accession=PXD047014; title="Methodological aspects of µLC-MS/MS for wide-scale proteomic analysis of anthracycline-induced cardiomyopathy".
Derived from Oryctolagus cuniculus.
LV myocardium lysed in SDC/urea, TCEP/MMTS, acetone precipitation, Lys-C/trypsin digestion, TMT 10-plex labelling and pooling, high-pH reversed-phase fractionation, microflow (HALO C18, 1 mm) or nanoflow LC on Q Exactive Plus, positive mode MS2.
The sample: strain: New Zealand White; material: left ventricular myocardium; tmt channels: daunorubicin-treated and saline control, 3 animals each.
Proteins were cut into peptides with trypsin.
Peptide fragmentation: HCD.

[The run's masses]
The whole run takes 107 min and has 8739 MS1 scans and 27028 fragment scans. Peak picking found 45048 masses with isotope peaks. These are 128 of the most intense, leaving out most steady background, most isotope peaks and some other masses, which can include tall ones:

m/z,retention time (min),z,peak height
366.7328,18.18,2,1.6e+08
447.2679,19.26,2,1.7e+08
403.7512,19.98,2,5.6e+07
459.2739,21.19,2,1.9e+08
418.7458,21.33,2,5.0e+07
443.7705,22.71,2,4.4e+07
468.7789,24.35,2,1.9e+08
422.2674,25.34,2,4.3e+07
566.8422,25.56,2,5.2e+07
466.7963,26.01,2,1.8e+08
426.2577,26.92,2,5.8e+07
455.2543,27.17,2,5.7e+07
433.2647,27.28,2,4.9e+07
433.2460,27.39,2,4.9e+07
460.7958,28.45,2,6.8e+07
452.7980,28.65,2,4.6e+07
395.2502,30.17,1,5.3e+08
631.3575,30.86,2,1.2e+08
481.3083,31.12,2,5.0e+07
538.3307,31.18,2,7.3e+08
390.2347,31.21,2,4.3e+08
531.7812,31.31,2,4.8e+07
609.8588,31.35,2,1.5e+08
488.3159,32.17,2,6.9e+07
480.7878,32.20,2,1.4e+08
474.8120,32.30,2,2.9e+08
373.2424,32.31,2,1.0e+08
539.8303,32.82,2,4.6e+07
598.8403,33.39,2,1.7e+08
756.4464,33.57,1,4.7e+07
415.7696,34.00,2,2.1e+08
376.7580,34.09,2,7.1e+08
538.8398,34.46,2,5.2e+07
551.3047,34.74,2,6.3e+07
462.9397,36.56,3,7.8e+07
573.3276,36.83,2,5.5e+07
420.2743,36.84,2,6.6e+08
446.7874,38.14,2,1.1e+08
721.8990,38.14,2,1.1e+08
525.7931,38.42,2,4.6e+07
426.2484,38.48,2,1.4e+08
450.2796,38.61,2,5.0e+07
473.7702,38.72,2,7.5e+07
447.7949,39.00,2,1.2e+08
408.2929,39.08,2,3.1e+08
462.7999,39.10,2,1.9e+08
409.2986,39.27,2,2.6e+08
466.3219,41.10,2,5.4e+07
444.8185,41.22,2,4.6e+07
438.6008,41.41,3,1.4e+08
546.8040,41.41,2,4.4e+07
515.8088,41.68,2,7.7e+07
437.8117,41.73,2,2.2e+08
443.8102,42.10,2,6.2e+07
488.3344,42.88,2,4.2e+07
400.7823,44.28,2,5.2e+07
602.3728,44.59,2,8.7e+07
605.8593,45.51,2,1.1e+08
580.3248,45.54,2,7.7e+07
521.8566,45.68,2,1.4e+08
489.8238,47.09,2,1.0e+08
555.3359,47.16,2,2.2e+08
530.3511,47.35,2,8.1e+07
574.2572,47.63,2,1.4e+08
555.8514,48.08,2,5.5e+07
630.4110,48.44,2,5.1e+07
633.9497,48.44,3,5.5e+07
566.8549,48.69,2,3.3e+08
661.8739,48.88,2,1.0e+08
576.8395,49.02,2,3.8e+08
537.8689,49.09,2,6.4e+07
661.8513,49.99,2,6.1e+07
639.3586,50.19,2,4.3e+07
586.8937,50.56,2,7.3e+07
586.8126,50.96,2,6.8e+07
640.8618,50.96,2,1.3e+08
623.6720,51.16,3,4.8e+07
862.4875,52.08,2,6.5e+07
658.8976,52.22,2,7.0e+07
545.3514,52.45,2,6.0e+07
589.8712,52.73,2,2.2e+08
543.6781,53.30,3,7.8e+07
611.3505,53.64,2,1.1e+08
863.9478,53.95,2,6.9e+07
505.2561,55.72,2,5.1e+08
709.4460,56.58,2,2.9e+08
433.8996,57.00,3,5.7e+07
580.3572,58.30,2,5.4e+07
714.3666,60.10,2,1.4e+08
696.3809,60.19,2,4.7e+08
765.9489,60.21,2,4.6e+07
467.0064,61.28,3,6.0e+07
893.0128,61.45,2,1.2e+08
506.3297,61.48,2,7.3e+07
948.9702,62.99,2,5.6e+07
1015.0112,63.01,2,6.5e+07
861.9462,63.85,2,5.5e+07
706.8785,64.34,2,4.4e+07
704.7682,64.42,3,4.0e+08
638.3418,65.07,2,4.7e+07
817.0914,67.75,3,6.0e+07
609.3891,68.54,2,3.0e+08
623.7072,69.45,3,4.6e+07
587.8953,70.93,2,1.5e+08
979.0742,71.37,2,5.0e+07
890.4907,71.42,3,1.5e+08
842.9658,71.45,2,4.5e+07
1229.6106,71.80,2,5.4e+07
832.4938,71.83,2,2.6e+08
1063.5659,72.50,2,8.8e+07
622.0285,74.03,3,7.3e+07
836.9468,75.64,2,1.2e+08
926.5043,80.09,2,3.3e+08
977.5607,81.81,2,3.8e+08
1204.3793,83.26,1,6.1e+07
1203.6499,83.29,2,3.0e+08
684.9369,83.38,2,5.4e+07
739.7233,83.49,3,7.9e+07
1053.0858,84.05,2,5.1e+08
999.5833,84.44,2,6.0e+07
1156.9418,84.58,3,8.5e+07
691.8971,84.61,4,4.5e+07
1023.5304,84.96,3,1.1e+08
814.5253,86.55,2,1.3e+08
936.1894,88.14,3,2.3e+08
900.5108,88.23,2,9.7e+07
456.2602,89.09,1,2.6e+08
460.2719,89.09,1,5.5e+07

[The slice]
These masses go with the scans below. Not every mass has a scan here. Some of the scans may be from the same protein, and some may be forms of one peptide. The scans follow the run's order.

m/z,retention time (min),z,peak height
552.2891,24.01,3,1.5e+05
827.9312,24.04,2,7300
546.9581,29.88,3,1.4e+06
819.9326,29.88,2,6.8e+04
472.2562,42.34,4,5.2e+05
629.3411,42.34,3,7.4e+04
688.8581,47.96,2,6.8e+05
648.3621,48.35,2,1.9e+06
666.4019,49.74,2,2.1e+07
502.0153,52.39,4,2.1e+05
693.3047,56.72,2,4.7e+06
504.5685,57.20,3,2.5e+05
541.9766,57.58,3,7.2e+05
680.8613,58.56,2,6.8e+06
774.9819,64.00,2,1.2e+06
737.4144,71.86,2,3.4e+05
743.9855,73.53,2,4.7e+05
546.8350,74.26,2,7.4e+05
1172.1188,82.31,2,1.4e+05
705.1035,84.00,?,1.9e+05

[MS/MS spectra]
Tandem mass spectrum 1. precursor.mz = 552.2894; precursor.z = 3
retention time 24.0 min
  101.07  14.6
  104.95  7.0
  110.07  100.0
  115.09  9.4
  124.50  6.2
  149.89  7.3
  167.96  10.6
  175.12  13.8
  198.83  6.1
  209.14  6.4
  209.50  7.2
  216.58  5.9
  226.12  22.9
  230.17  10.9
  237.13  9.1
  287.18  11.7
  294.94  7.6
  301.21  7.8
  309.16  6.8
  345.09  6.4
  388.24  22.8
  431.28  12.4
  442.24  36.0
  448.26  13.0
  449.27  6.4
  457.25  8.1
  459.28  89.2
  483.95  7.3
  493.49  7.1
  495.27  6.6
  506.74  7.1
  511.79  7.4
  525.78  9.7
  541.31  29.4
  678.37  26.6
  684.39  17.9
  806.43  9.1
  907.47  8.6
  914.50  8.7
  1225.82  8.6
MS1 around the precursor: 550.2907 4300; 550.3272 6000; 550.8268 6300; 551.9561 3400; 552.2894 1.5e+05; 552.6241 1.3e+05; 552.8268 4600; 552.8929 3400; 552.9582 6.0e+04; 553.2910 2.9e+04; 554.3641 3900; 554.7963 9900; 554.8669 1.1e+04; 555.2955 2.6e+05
Interpreted peaks:
- 101.07: imm Q
- 110.07: imm H
- 175.12: y1
- 209.14: int. HV-CO
- 226.12: int. PQ
- 230.17: cleaved tag
- 237.13: int. HV
- 301.21: b1
- 388.24: b2
- 431.28: a3
- 442.24: y4-CH4SO
- 459.28: b3
- 525.78: b8^2
- 541.31: y5-CH4SO
- 678.37: y6-CH4SO
- 684.39: b5
- 806.43: y7-CH4SO
Assignment: (tmt)-ASAPQTQHVSPM(ox)R
Est. probability: 0.95
From: Elongation factor 1-delta (EEF1D, P53787)

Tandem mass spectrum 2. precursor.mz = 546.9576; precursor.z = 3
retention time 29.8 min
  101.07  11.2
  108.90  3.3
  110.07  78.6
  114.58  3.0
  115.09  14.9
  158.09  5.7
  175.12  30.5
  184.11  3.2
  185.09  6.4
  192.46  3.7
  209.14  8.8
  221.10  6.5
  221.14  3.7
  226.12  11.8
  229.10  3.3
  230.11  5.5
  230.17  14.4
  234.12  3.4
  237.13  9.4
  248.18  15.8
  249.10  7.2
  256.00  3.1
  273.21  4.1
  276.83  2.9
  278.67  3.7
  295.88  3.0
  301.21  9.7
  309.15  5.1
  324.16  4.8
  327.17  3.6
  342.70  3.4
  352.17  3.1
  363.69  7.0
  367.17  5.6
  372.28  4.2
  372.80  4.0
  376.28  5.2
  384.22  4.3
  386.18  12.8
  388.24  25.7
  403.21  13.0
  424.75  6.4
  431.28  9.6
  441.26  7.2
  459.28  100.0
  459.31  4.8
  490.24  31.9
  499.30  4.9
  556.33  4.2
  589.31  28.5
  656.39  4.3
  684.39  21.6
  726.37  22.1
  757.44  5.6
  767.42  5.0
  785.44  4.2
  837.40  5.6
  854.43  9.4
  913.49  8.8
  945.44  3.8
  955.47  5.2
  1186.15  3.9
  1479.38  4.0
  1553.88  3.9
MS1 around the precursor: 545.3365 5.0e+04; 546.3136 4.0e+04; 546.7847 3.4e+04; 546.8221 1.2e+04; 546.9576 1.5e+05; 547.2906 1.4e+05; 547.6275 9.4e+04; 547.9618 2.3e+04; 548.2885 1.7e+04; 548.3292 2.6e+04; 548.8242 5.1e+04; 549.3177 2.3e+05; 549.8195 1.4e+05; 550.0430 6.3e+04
Against scan 1, the neutral mass is about 16.00 Da lighter. The peaks in common include that scan's b1, b2, b3, b5 and y1.
Interpreted peaks:
- 101.07: imm Q
- 110.07: imm H
- 158.09: y1-NH3
- 175.12: y1
- 185.09: int. SP
- 209.14: int. HV-CO
- 226.12: int. PQ
- 229.10: int. PM
- 230.11: int. QT
- 230.17: cleaved tag
- 237.13: int. HV
- 273.21: a1
- 301.21: b1
- 309.15: int. PQT-H2O
- 324.16: int. HVS
- 327.17: int. PQT
- 363.69: y6^2
- 367.17: int. TQH
- 386.18: y3-NH3
- 388.24: b2
- 403.21: y3
- 431.28: a3
- 441.26: b3-H2O
- 459.28: b3
- 490.24: y4
- 556.33: b4
- 589.31: y5
- 656.39: a5
- 684.39: b5
- 726.37: y6
- 757.44: a6
- 767.42: b6-H2O
- 785.44: b6
- 837.40: y7-NH3
- 854.43: y7
- 913.49: b7
- 955.47: y8
Assignment: (tmt)-ASAPQTQHVSPMR
Est. probability: 0.99
From: Elongation factor 1-delta (EEF1D, P53787)

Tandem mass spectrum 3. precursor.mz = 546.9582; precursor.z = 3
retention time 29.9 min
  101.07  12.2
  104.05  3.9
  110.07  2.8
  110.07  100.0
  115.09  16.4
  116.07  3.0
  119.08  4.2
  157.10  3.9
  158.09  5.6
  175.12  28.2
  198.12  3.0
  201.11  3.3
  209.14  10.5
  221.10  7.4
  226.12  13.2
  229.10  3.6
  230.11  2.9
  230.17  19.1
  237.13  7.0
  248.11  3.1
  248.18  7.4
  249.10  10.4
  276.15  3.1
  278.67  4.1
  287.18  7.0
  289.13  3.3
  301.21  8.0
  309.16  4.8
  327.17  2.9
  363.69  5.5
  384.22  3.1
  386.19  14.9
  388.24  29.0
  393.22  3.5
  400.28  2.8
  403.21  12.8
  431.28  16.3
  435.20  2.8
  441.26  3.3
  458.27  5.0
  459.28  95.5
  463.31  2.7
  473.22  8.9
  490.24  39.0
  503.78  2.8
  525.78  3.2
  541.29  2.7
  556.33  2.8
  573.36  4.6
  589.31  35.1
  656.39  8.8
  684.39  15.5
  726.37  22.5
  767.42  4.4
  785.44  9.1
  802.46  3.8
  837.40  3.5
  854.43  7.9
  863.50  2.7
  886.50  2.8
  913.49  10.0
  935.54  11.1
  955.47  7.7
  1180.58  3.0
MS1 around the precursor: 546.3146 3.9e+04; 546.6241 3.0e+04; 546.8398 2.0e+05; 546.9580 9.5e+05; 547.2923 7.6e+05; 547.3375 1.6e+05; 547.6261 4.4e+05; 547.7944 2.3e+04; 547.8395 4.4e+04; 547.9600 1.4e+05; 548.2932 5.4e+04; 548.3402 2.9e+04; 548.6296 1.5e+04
The same precursor as scan 2 and at about the same time. Shared peaks include that scan's y1, y3, y4, y5, y6, y6^2, y7 and y8.
Interpreted peaks:
- 101.07: imm Q
- 104.05: imm M
- 110.07: imm H
- 158.09: y1-NH3
- 175.12: y1
- 198.12: int. PQ-CO
- 201.11: int. PM-CO
- 209.14: int. HV-CO
- 226.12: int. PQ
- 229.10: int. PM
- 230.11: int. QT
- 230.17: cleaved tag
- 237.13: int. HV
- 289.13: y2-NH3
- 301.21: b1
- 309.16: int. PQT-H2O
- 327.17: int. PQT
- 363.69: y6^2
- 386.19: y3-NH3
- 388.24: b2
- 403.21: y3
- 431.28: a3
- 441.26: b3-H2O
- 459.28: b3
- 473.22: y4-NH3
- 490.24: y4
- 525.78: b8^2
- 541.29: prec-NH3^3
- 556.33: b4
- 589.31: y5
- 656.39: a5
- 684.39: b5
- 726.37: y6
- 767.42: b6-H2O
- 785.44: b6
- 837.40: y7-NH3
- 854.43: y7
- 913.49: b7
- 955.47: y8
- 1180.58: y10
Assignment: (tmt)-ASAPQTQHVSPMR
Est. probability: 0.99
From: Elongation factor 1-delta (EEF1D, P53787)

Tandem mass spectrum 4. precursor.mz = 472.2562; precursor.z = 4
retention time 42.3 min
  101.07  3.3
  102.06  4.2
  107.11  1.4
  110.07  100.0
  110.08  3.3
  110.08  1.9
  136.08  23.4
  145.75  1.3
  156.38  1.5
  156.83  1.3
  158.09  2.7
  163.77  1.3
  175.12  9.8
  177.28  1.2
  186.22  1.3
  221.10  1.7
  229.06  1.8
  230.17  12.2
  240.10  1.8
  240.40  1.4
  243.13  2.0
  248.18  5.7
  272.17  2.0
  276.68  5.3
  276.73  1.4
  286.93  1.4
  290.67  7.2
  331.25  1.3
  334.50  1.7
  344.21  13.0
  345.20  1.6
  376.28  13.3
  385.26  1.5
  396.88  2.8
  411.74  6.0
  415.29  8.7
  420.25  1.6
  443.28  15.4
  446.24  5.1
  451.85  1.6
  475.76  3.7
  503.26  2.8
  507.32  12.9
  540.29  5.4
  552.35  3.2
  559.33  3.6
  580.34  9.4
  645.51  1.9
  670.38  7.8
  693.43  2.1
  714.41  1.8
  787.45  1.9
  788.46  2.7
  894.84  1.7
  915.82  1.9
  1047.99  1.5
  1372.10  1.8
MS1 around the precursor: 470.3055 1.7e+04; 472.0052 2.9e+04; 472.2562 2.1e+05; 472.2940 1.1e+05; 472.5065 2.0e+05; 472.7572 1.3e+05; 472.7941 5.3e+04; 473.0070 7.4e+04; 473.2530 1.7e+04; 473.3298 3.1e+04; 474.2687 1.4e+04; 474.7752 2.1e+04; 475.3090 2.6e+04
Interpreted peaks:
- 101.07: imm Q
- 102.06: imm E
- 110.07: imm H
- 136.08: imm Y
- 230.17: cleaved tag
- 243.13: int. LE
- 290.67: b3^2
- 344.21: b1
- 376.28: y1
- 411.74: b5^2
- 415.29: a2
- 443.28: b2
- 475.76: b6^2
- 507.32: y2
- 540.29: b7^2
- 552.35: a3
- 580.34: b3
- 670.38: y3
- 693.43: b4
Assignment: (tmt)-NVHLEQEHYMK(tmt)
Est. probability: 0.99
From: Endoplasmic reticulum aminopeptidase 1 (ERAP1, G1STW2)

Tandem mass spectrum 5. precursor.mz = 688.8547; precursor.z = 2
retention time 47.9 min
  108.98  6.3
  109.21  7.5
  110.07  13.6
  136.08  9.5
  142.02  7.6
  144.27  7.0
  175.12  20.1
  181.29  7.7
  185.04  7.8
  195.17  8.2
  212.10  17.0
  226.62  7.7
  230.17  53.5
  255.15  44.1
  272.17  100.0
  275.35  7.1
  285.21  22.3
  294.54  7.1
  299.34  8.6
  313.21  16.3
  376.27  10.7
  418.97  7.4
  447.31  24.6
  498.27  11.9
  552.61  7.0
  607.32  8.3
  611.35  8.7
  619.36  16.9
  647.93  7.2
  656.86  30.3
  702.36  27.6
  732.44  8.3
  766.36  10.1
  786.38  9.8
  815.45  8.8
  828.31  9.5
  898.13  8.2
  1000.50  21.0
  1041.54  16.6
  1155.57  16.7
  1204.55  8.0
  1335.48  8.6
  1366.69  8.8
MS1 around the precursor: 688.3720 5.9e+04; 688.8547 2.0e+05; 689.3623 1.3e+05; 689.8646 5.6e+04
Interpreted peaks:
- 136.08: imm Y
- 175.12: y1
- 230.17: cleaved tag
- 255.15: y2-NH3
- 272.17: y2
- 498.27: y4
- 611.35: y5
- 656.86: prec-CH4SO^2
- 702.36: b4-CH4SO
- 766.36: b4
- 815.45: b5-CH4SO
- 1000.50: y8
- 1041.54: b7-CH4SO
Assignment: (tmt)-M(ox)PYEIPEPR
Est. probability: 0.90
From: Titin (O97754)

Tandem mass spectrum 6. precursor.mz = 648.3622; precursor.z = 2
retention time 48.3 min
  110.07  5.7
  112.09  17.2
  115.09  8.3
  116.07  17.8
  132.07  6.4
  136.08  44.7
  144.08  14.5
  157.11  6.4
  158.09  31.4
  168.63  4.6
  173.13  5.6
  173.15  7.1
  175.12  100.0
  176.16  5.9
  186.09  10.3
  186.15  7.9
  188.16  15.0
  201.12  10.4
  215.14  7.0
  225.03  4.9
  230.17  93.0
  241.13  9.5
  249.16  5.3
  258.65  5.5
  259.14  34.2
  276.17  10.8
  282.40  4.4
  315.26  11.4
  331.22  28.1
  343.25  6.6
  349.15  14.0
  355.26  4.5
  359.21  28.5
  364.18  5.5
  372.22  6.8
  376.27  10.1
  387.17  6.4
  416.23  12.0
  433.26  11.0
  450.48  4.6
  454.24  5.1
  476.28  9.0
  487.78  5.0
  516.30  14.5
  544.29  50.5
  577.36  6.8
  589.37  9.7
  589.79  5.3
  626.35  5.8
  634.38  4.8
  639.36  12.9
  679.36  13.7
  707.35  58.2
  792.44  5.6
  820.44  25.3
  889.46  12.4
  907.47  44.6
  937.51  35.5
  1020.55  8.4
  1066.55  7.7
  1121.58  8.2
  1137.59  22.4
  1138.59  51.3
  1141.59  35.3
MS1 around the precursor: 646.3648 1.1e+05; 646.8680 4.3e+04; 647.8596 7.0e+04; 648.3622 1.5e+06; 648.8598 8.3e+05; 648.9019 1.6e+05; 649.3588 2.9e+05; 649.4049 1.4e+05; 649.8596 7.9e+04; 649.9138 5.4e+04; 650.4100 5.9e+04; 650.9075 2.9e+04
Interpreted peaks:
- 112.09: imm R-NH3
- 136.08: imm Y
- 157.11: y1-H2O
- 158.09: y1-NH3
- 173.13: int. LS-CO
- 175.12: y1
- 186.09: int. GQ
- 201.12: int. LS
- 215.14: int. LT
- 230.17: cleaved tag
- 259.14: y2-NH3
- 276.17: y2
- 331.22: a1
- 349.15: int. GQY
- 359.21: b1
- 364.18: int. YLS
- 372.22: y3-NH3
- 416.23: b2
- 476.28: y4
- 516.30: a3
- 544.29: b3
- 589.37: y5
- 639.36: prec-H2O^2
- 679.36: a4
- 707.35: b4
- 792.44: a5
- 820.44: b5
- 889.46: b6-H2O
- 907.47: b6
- 937.51: y8
- 1020.55: b7
Assignment: (tmt)-EGQYLSLTR
Est. probability: 0.99
From: Nidogen-2 (NID2, A0A5F9CU78)

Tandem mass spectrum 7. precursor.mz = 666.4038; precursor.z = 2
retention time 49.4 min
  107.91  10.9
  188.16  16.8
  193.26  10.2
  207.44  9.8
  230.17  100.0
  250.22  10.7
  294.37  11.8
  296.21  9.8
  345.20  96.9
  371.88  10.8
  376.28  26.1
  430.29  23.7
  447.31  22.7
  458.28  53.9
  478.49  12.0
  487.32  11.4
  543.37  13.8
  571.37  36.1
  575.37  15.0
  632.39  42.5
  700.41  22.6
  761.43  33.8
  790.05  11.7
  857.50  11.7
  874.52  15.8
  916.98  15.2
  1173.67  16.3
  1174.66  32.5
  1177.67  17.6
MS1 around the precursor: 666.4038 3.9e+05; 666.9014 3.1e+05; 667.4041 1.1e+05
Interpreted peaks:
- 230.17: cleaved tag
- 345.20: b1
- 376.28: y1
- 430.29: a2
- 447.31: y2
- 458.28: b2
- 543.37: a3
- 571.37: b3
- 575.37: y3
- 632.39: y4
- 700.41: b4
- 761.43: y5
- 857.50: y6-NH3
- 874.52: y6
Assignment: (tmt)-DLLEGQAK(tmt)
Est. probability: 0.99
From: Mitochondrial import inner membrane translocase subunit TIM14 (DNAJC19, G1T6M1)

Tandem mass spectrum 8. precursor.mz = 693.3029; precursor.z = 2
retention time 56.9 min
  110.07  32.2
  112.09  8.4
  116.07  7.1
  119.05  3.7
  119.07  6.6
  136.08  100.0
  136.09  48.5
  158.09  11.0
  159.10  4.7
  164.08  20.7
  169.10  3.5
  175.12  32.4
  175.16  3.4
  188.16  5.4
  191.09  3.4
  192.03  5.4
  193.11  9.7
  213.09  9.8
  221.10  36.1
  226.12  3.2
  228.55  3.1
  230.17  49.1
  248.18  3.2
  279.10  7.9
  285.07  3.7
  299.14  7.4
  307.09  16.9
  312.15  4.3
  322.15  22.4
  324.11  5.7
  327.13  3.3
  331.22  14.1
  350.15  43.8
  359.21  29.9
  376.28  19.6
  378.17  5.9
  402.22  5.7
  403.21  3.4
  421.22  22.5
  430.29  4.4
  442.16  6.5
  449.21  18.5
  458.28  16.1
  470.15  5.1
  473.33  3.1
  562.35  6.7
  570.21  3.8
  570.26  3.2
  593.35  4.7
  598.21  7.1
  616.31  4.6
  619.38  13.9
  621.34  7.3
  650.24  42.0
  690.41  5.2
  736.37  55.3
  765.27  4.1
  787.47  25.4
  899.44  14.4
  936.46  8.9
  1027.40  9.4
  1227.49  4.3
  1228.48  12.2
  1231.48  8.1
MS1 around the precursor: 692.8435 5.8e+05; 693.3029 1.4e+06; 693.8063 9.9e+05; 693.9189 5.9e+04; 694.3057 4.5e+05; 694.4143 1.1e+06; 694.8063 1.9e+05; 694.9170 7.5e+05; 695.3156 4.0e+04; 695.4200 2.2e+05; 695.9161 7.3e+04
Interpreted peaks:
- 112.09: imm R-NH3
- 136.08: imm Y
- 158.09: y1-NH3
- 175.12: y1
- 230.17: cleaved tag
- 279.10: int. YD
- 299.14: int. YY-CO
- 307.09: y2-NH3
- 324.11: y2
- 327.13: int. YY
- 331.22: a1
- 359.21: b1
- 378.17: int. VYD
- 430.29: a2
- 442.16: int. YDY
- 458.28: b2
- 470.15: y3-NH3
- 593.35: a3
- 621.34: b3
- 650.24: y4
- 736.37: b4
- 765.27: y5
- 899.44: b5
- 1027.40: y7
Assignment: (tmt)-EVYDYYC(mmts)R
Est. probability: 0.90
From: Titin (O97754)

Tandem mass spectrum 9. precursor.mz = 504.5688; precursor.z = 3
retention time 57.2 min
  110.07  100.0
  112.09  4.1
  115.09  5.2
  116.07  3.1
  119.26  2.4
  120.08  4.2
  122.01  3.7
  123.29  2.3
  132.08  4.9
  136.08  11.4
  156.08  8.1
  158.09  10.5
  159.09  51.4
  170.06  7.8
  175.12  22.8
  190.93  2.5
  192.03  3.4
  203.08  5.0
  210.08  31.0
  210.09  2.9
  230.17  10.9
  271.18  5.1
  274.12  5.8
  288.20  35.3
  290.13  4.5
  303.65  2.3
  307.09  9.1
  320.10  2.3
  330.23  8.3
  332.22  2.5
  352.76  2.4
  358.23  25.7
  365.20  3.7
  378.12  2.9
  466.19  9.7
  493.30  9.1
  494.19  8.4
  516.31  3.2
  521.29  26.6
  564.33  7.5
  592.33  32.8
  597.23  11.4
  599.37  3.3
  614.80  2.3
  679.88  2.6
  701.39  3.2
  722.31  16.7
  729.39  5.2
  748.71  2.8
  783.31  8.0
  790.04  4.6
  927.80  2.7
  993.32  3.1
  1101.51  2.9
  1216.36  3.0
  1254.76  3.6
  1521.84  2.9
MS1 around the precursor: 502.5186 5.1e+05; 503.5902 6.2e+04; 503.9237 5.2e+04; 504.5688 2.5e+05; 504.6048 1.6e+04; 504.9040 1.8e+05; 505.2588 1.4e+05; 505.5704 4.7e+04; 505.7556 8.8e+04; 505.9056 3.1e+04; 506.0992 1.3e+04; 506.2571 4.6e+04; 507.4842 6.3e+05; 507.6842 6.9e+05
Interpreted peaks:
- 110.07: imm H
- 112.09: imm R-NH3
- 136.08: imm Y
- 158.09: y1-NH3
- 159.09: imm W
- 175.12: y1
- 203.08: int. MA
- 230.17: cleaved tag
- 274.12: int. MAA
- 307.09: y2-NH3
- 330.23: a1
- 358.23: b1
- 365.20: b4^2
- 378.12: y3-NH3
- 466.19: y4
- 493.30: a2
- 521.29: b2
- 564.33: a3
- 592.33: b3
- 597.23: y5
- 701.39: a4
- 729.39: b4
- 783.31: y6
Assignment: (tmt)-QYAHWMAAC(mmts)R
Est. probability: 0.99
From: FERM domain containing kindlin 2 (FERMT2, A0A5F9C207)

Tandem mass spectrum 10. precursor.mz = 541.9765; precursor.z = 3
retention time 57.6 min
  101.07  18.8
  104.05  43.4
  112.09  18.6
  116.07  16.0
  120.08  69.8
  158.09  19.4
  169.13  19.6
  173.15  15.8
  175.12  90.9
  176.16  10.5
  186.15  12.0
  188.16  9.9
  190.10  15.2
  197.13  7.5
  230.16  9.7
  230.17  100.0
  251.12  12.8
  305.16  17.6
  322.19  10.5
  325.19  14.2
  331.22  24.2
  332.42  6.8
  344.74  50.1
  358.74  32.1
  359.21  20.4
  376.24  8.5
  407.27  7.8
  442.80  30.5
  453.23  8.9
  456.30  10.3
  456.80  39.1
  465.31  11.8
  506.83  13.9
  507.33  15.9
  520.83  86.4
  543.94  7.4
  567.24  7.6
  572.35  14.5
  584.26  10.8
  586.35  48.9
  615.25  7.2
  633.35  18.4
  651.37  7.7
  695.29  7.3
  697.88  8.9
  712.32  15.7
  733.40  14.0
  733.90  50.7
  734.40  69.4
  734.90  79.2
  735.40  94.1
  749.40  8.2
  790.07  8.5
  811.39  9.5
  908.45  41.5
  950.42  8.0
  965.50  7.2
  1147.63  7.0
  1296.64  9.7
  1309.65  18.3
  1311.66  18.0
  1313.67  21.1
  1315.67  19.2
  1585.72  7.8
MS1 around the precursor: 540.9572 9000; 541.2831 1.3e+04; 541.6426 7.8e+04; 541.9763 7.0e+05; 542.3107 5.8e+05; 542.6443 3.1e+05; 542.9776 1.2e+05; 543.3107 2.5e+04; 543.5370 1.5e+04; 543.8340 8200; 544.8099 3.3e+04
Interpreted peaks:
- 101.07: imm Q
- 104.05: imm M
- 112.09: imm R-NH3
- 120.08: imm F
- 158.09: y1-NH3
- 169.13: int. PV-CO
- 175.12: y1
- 197.13: int. PV
- 230.17: cleaved tag
- 305.16: y2-NH3
- 322.19: y2
- 325.19: int. PVQ
- 331.22: a1
- 358.74: b2^2
- 359.21: b1
- 407.27: b3^2
- 453.23: y3
- 456.80: b4^2
- 520.83: b5^2
- 567.24: y4-NH3
- 584.26: y4
- 586.35: b6^2
- 633.35: y8^2
- 712.32: y5
- 811.39: y6
- 908.45: y7
Assignment: (tmt)-EK(tmt)PVQMMFR
Est. probability: 0.99
From: Serpin B6 (SERPINB6, A0A5F9DGV9)

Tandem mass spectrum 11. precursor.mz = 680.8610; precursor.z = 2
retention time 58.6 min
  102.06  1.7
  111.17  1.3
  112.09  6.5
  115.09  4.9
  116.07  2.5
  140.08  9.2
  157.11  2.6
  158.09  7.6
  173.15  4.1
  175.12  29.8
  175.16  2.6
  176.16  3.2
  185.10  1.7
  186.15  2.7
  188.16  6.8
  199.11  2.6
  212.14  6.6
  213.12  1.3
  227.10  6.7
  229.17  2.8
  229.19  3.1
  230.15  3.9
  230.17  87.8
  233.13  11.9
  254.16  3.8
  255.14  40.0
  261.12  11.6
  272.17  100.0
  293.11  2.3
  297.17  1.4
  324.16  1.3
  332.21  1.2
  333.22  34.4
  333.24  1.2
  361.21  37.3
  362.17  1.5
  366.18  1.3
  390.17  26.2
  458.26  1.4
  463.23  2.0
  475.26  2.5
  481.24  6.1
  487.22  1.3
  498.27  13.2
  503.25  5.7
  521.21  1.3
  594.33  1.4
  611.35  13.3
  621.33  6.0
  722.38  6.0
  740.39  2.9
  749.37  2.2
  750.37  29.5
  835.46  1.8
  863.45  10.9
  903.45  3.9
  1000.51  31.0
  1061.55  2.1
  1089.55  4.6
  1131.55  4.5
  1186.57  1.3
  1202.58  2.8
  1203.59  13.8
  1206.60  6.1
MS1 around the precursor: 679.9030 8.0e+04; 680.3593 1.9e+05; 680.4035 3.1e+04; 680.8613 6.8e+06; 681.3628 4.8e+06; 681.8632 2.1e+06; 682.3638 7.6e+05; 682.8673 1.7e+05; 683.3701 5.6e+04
Relative to scan 5, the neutral mass is about 15.99 Da lighter. Recurring here: scan 5's y1, y2, y4, y5 and y8. Moved by the same mass: that scan's b4 to 750.37.
Interpreted peaks:
- 102.06: imm E
- 112.09: imm R-NH3
- 157.11: y1-H2O
- 158.09: y1-NH3
- 175.12: y1
- 199.11: int. PE-CO
- 227.10: int. PE
- 230.17: cleaved tag
- 233.13: int. PY-CO
- 254.16: y2-H2O
- 255.14: y2-NH3
- 261.12: int. PY
- 272.17: y2
- 293.11: int. YE
- 324.16: int. PEP
- 333.22: a1
- 361.21: b1
- 390.17: int. PYE
- 458.26: b2
- 481.24: y4-NH3
- 498.27: y4
- 503.25: int. PYEI
- 594.33: y5-NH3
- 611.35: y5
- 621.33: b3
- 722.38: y6-H2O
- 740.39: y6
- 750.37: b4
- 835.46: a5
- 863.45: b5
- 903.45: y7
- 1000.51: y8
- 1061.55: a7
- 1089.55: b7
Assignment: (tmt)-MPYEIPEPR
Est. probability: 0.99
From: Titin (O97754)

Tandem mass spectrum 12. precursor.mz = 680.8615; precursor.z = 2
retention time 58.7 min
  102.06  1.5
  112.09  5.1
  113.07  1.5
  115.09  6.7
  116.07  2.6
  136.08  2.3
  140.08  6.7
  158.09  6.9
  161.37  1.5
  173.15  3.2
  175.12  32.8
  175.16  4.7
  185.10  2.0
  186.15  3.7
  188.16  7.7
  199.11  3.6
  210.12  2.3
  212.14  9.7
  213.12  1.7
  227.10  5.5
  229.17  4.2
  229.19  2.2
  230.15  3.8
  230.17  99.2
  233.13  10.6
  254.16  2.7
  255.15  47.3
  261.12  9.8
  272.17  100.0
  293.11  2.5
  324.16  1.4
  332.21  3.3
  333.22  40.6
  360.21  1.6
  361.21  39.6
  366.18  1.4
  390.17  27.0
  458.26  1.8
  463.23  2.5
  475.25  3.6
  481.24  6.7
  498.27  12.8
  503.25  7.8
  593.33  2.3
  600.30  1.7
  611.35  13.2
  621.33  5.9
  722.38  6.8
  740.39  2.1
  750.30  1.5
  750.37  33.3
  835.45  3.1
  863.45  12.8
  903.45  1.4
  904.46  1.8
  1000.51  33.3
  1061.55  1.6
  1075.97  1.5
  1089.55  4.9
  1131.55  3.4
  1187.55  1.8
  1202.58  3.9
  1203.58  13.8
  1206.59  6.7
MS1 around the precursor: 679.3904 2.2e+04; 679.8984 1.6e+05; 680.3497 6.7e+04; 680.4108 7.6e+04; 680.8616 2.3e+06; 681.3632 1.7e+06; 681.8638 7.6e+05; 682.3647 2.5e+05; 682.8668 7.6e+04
Same precursor as scan 11 and at about the same time. The peaks in common include that scan's b7, y1, y2, y4, y5, y6, y7 and y8.
Interpreted peaks:
- 102.06: imm E
- 112.09: imm R-NH3
- 136.08: imm Y
- 158.09: y1-NH3
- 175.12: y1
- 199.11: int. PE-CO
- 227.10: int. PE
- 230.17: cleaved tag
- 233.13: int. PY-CO
- 254.16: y2-H2O
- 255.15: y2-NH3
- 261.12: int. PY
- 272.17: y2
- 293.11: int. YE
- 324.16: int. PEP
- 333.22: a1
- 361.21: b1
- 390.17: int. PYE
- 458.26: b2
- 481.24: y4-NH3
- 498.27: y4
- 503.25: int. PYEI
- 593.33: a3
- 600.30: int. PYEIP
- 611.35: y5
- 621.33: b3
- 722.38: y6-H2O
- 740.39: y6
- 750.37: b4
- 835.45: a5
- 863.45: b5
- 903.45: y7
- 1000.51: y8
- 1061.55: a7
- 1089.55: b7
Assignment: (tmt)-MPYEIPEPR
Est. probability: 0.99
From: Titin (O97754)

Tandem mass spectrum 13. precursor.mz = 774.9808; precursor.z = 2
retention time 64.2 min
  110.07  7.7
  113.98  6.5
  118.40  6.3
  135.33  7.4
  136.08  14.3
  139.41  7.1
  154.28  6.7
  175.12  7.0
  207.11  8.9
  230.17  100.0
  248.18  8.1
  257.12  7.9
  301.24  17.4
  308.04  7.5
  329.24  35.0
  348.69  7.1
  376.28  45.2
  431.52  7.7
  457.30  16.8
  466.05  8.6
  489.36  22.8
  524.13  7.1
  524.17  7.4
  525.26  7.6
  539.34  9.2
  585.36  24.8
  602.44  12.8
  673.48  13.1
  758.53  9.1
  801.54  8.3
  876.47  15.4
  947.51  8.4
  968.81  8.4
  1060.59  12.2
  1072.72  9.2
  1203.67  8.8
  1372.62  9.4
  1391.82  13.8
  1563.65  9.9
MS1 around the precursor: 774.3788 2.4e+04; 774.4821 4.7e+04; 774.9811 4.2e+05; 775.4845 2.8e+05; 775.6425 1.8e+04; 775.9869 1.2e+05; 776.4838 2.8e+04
Interpreted peaks:
- 136.08: imm Y
- 230.17: cleaved tag
- 257.12: int. QQ
- 301.24: a1
- 329.24: b1
- 376.28: y1
- 457.30: b2
- 489.36: y2
- 585.36: b3
- 602.44: y3
- 673.48: y4
- 801.54: y5
- 876.47: b5
- 947.51: b6
- 1060.59: b7
Assignment: (tmt)-VQQYQALLK(tmt)
Est. probability: 0.99
From: Uncharacterized protein (G1T1I5)

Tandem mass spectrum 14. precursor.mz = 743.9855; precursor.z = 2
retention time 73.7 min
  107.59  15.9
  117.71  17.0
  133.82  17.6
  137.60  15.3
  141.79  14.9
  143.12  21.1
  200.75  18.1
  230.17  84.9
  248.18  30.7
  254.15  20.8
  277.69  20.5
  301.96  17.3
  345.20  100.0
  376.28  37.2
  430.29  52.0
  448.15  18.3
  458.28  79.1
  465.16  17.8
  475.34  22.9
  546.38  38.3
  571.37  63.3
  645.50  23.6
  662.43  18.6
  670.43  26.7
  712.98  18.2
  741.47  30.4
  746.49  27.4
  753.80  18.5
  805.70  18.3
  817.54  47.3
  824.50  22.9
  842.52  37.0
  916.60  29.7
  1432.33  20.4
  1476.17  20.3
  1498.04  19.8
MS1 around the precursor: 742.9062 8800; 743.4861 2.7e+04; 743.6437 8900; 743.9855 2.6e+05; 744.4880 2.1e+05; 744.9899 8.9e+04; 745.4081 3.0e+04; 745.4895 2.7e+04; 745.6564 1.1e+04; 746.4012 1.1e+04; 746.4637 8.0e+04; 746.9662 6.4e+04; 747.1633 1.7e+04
Interpreted peaks:
- 230.17: cleaved tag
- 345.20: b1
- 376.28: y1
- 430.29: a2
- 458.28: b2
- 475.34: y2
- 546.38: y3
- 571.37: b3
- 670.43: b4
- 741.47: b5
- 746.49: y5
- 817.54: y6
- 824.50: b6-H2O
- 842.52: b6
- 916.60: y7
Assignment: (tmt)-DLIVATVAVK(tmt)
Est. probability: 0.99
From: Bifunctional purine biosynthesis protein ATIC (ATIC, U3KMZ3)

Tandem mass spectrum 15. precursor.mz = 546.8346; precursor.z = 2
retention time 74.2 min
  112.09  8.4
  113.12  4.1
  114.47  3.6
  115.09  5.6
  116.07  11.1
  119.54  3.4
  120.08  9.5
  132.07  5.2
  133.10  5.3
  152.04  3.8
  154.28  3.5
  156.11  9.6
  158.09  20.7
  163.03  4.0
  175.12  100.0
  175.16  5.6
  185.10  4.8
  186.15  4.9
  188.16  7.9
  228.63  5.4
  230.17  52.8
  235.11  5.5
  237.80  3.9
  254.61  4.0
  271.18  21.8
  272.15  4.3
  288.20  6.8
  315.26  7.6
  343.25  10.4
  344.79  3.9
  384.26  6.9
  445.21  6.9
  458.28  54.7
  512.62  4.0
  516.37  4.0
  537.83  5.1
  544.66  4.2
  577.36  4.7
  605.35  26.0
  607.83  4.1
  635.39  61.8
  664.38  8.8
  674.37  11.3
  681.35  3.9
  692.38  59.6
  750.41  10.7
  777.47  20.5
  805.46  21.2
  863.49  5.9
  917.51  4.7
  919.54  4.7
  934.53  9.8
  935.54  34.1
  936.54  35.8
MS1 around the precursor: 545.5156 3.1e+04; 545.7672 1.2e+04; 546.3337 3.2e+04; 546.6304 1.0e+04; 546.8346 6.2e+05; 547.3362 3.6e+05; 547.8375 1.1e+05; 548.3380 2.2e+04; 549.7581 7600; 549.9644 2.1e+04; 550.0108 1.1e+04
Interpreted peaks:
- 112.09: imm R-NH3
- 120.08: imm F
- 158.09: y1-NH3
- 175.12: y1
- 230.17: cleaved tag
- 235.11: int. FS
- 271.18: y2-NH3
- 288.20: y2
- 315.26: a1
- 343.25: b1
- 384.26: y3-NH3
- 458.28: b2
- 537.83: prec-H2O^2
- 577.36: a3
- 605.35: b3
- 635.39: y5
- 664.38: a4
- 674.37: b4-H2O
- 692.38: b4
- 750.41: y6
- 777.47: a5
- 805.46: b5
Assignment: (tmt)-LDFSLIR
Est. probability: 0.95
From: Bifunctional purine biosynthesis protein ATIC (ATIC, U3KMZ3)

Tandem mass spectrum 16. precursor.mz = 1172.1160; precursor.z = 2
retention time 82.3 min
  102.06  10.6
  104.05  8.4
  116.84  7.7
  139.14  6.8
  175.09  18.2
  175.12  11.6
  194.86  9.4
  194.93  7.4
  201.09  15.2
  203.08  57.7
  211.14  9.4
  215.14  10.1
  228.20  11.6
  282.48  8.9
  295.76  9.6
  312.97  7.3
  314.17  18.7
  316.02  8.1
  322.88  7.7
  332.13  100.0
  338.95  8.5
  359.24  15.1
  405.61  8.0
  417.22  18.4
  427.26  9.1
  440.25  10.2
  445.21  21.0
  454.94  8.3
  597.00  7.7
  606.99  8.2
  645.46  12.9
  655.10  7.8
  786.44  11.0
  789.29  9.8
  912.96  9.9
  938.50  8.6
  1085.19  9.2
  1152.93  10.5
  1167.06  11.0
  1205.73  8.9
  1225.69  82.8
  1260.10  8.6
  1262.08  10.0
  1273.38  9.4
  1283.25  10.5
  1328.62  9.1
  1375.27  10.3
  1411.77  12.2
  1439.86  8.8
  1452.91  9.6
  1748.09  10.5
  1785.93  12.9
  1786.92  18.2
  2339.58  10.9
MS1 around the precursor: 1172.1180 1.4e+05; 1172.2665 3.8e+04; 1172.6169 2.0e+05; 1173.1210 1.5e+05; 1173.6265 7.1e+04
Interpreted peaks:
- 102.06: imm E
- 104.05: imm M
- 175.09: a2
- 175.12: y1
- 201.09: int. AE
- 203.08: b2
- 211.14: int. PL
- 215.14: int. LT
- 314.17: int. AEI
- 332.13: b3
- 359.24: y3
- 417.22: a4
- 427.26: int. AEIL
- 440.25: int. PLTQ
- 445.21: b4
- 786.44: y7
- 1225.69: y11
- 1411.77: y13
- 1785.93: y17
- 1786.92: y17+i
Assignment: MAEILSGTESVPLTQVAQEALR
Est. probability: 0.90
From: Titin (O97754)

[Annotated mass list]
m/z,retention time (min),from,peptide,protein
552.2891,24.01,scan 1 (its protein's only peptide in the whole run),(tmt)-ASAPQTQHVSPM(ox)R,EEF1D (rests on one peptide)
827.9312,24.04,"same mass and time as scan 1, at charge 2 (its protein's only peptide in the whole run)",(tmt)-ASAPQTQHVSPM(ox)R,EEF1D (rests on one peptide)
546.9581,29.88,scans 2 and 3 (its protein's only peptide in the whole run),(tmt)-ASAPQTQHVSPMR,EEF1D (rests on one peptide)
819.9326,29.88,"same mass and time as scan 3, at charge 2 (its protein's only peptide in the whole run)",(tmt)-ASAPQTQHVSPMR,EEF1D (rests on one peptide)
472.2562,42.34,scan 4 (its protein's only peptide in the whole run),(tmt)-NVHLEQEHYMK(tmt),ERAP1 (rests on one peptide)
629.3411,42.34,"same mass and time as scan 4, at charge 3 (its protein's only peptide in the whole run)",(tmt)-NVHLEQEHYMK(tmt),ERAP1 (rests on one peptide)
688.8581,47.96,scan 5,(tmt)-M(ox)PYEIPEPR,Titin (O97754)
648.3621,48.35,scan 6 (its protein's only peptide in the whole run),(tmt)-EGQYLSLTR,NID2 (rests on one peptide)
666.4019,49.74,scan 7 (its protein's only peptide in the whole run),(tmt)-DLLEGQAK(tmt),DNAJC19 (rests on one peptide)
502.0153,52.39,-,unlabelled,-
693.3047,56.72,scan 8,(tmt)-EVYDYYC(mmts)R,Titin (O97754)
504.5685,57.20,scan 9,(tmt)-QYAHWMAAC(mmts)R,FERMT2
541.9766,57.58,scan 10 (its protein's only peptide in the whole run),(tmt)-EK(tmt)PVQMMFR,SERPINB6 (rests on one peptide)
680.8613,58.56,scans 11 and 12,(tmt)-MPYEIPEPR,Titin (O97754)
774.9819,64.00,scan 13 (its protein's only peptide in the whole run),(tmt)-VQQYQALLK(tmt),Uncharacterized protein (G1T1I5) (rests on one peptide)
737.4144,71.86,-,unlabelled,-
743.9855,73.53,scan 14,(tmt)-DLIVATVAVK(tmt),ATIC
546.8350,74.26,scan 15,(tmt)-LDFSLIR,ATIC
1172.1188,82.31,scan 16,MAEILSGTESVPLTQVAQEALR,Titin (O97754)
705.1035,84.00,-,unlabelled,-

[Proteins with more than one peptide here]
- Scans 5, 8, 11, 12 and 16: 3 peptides of Titin (O97754). These scans cover residues 454-461, 706-727 and 761-769 of its 775 residues.
- Scans 14 and 15: 2 peptides of Bifunctional purine biosynthesis protein ATIC (ATIC, U3KMZ3). These scans cover residues 114-120 and 440-449 of its 615 residues.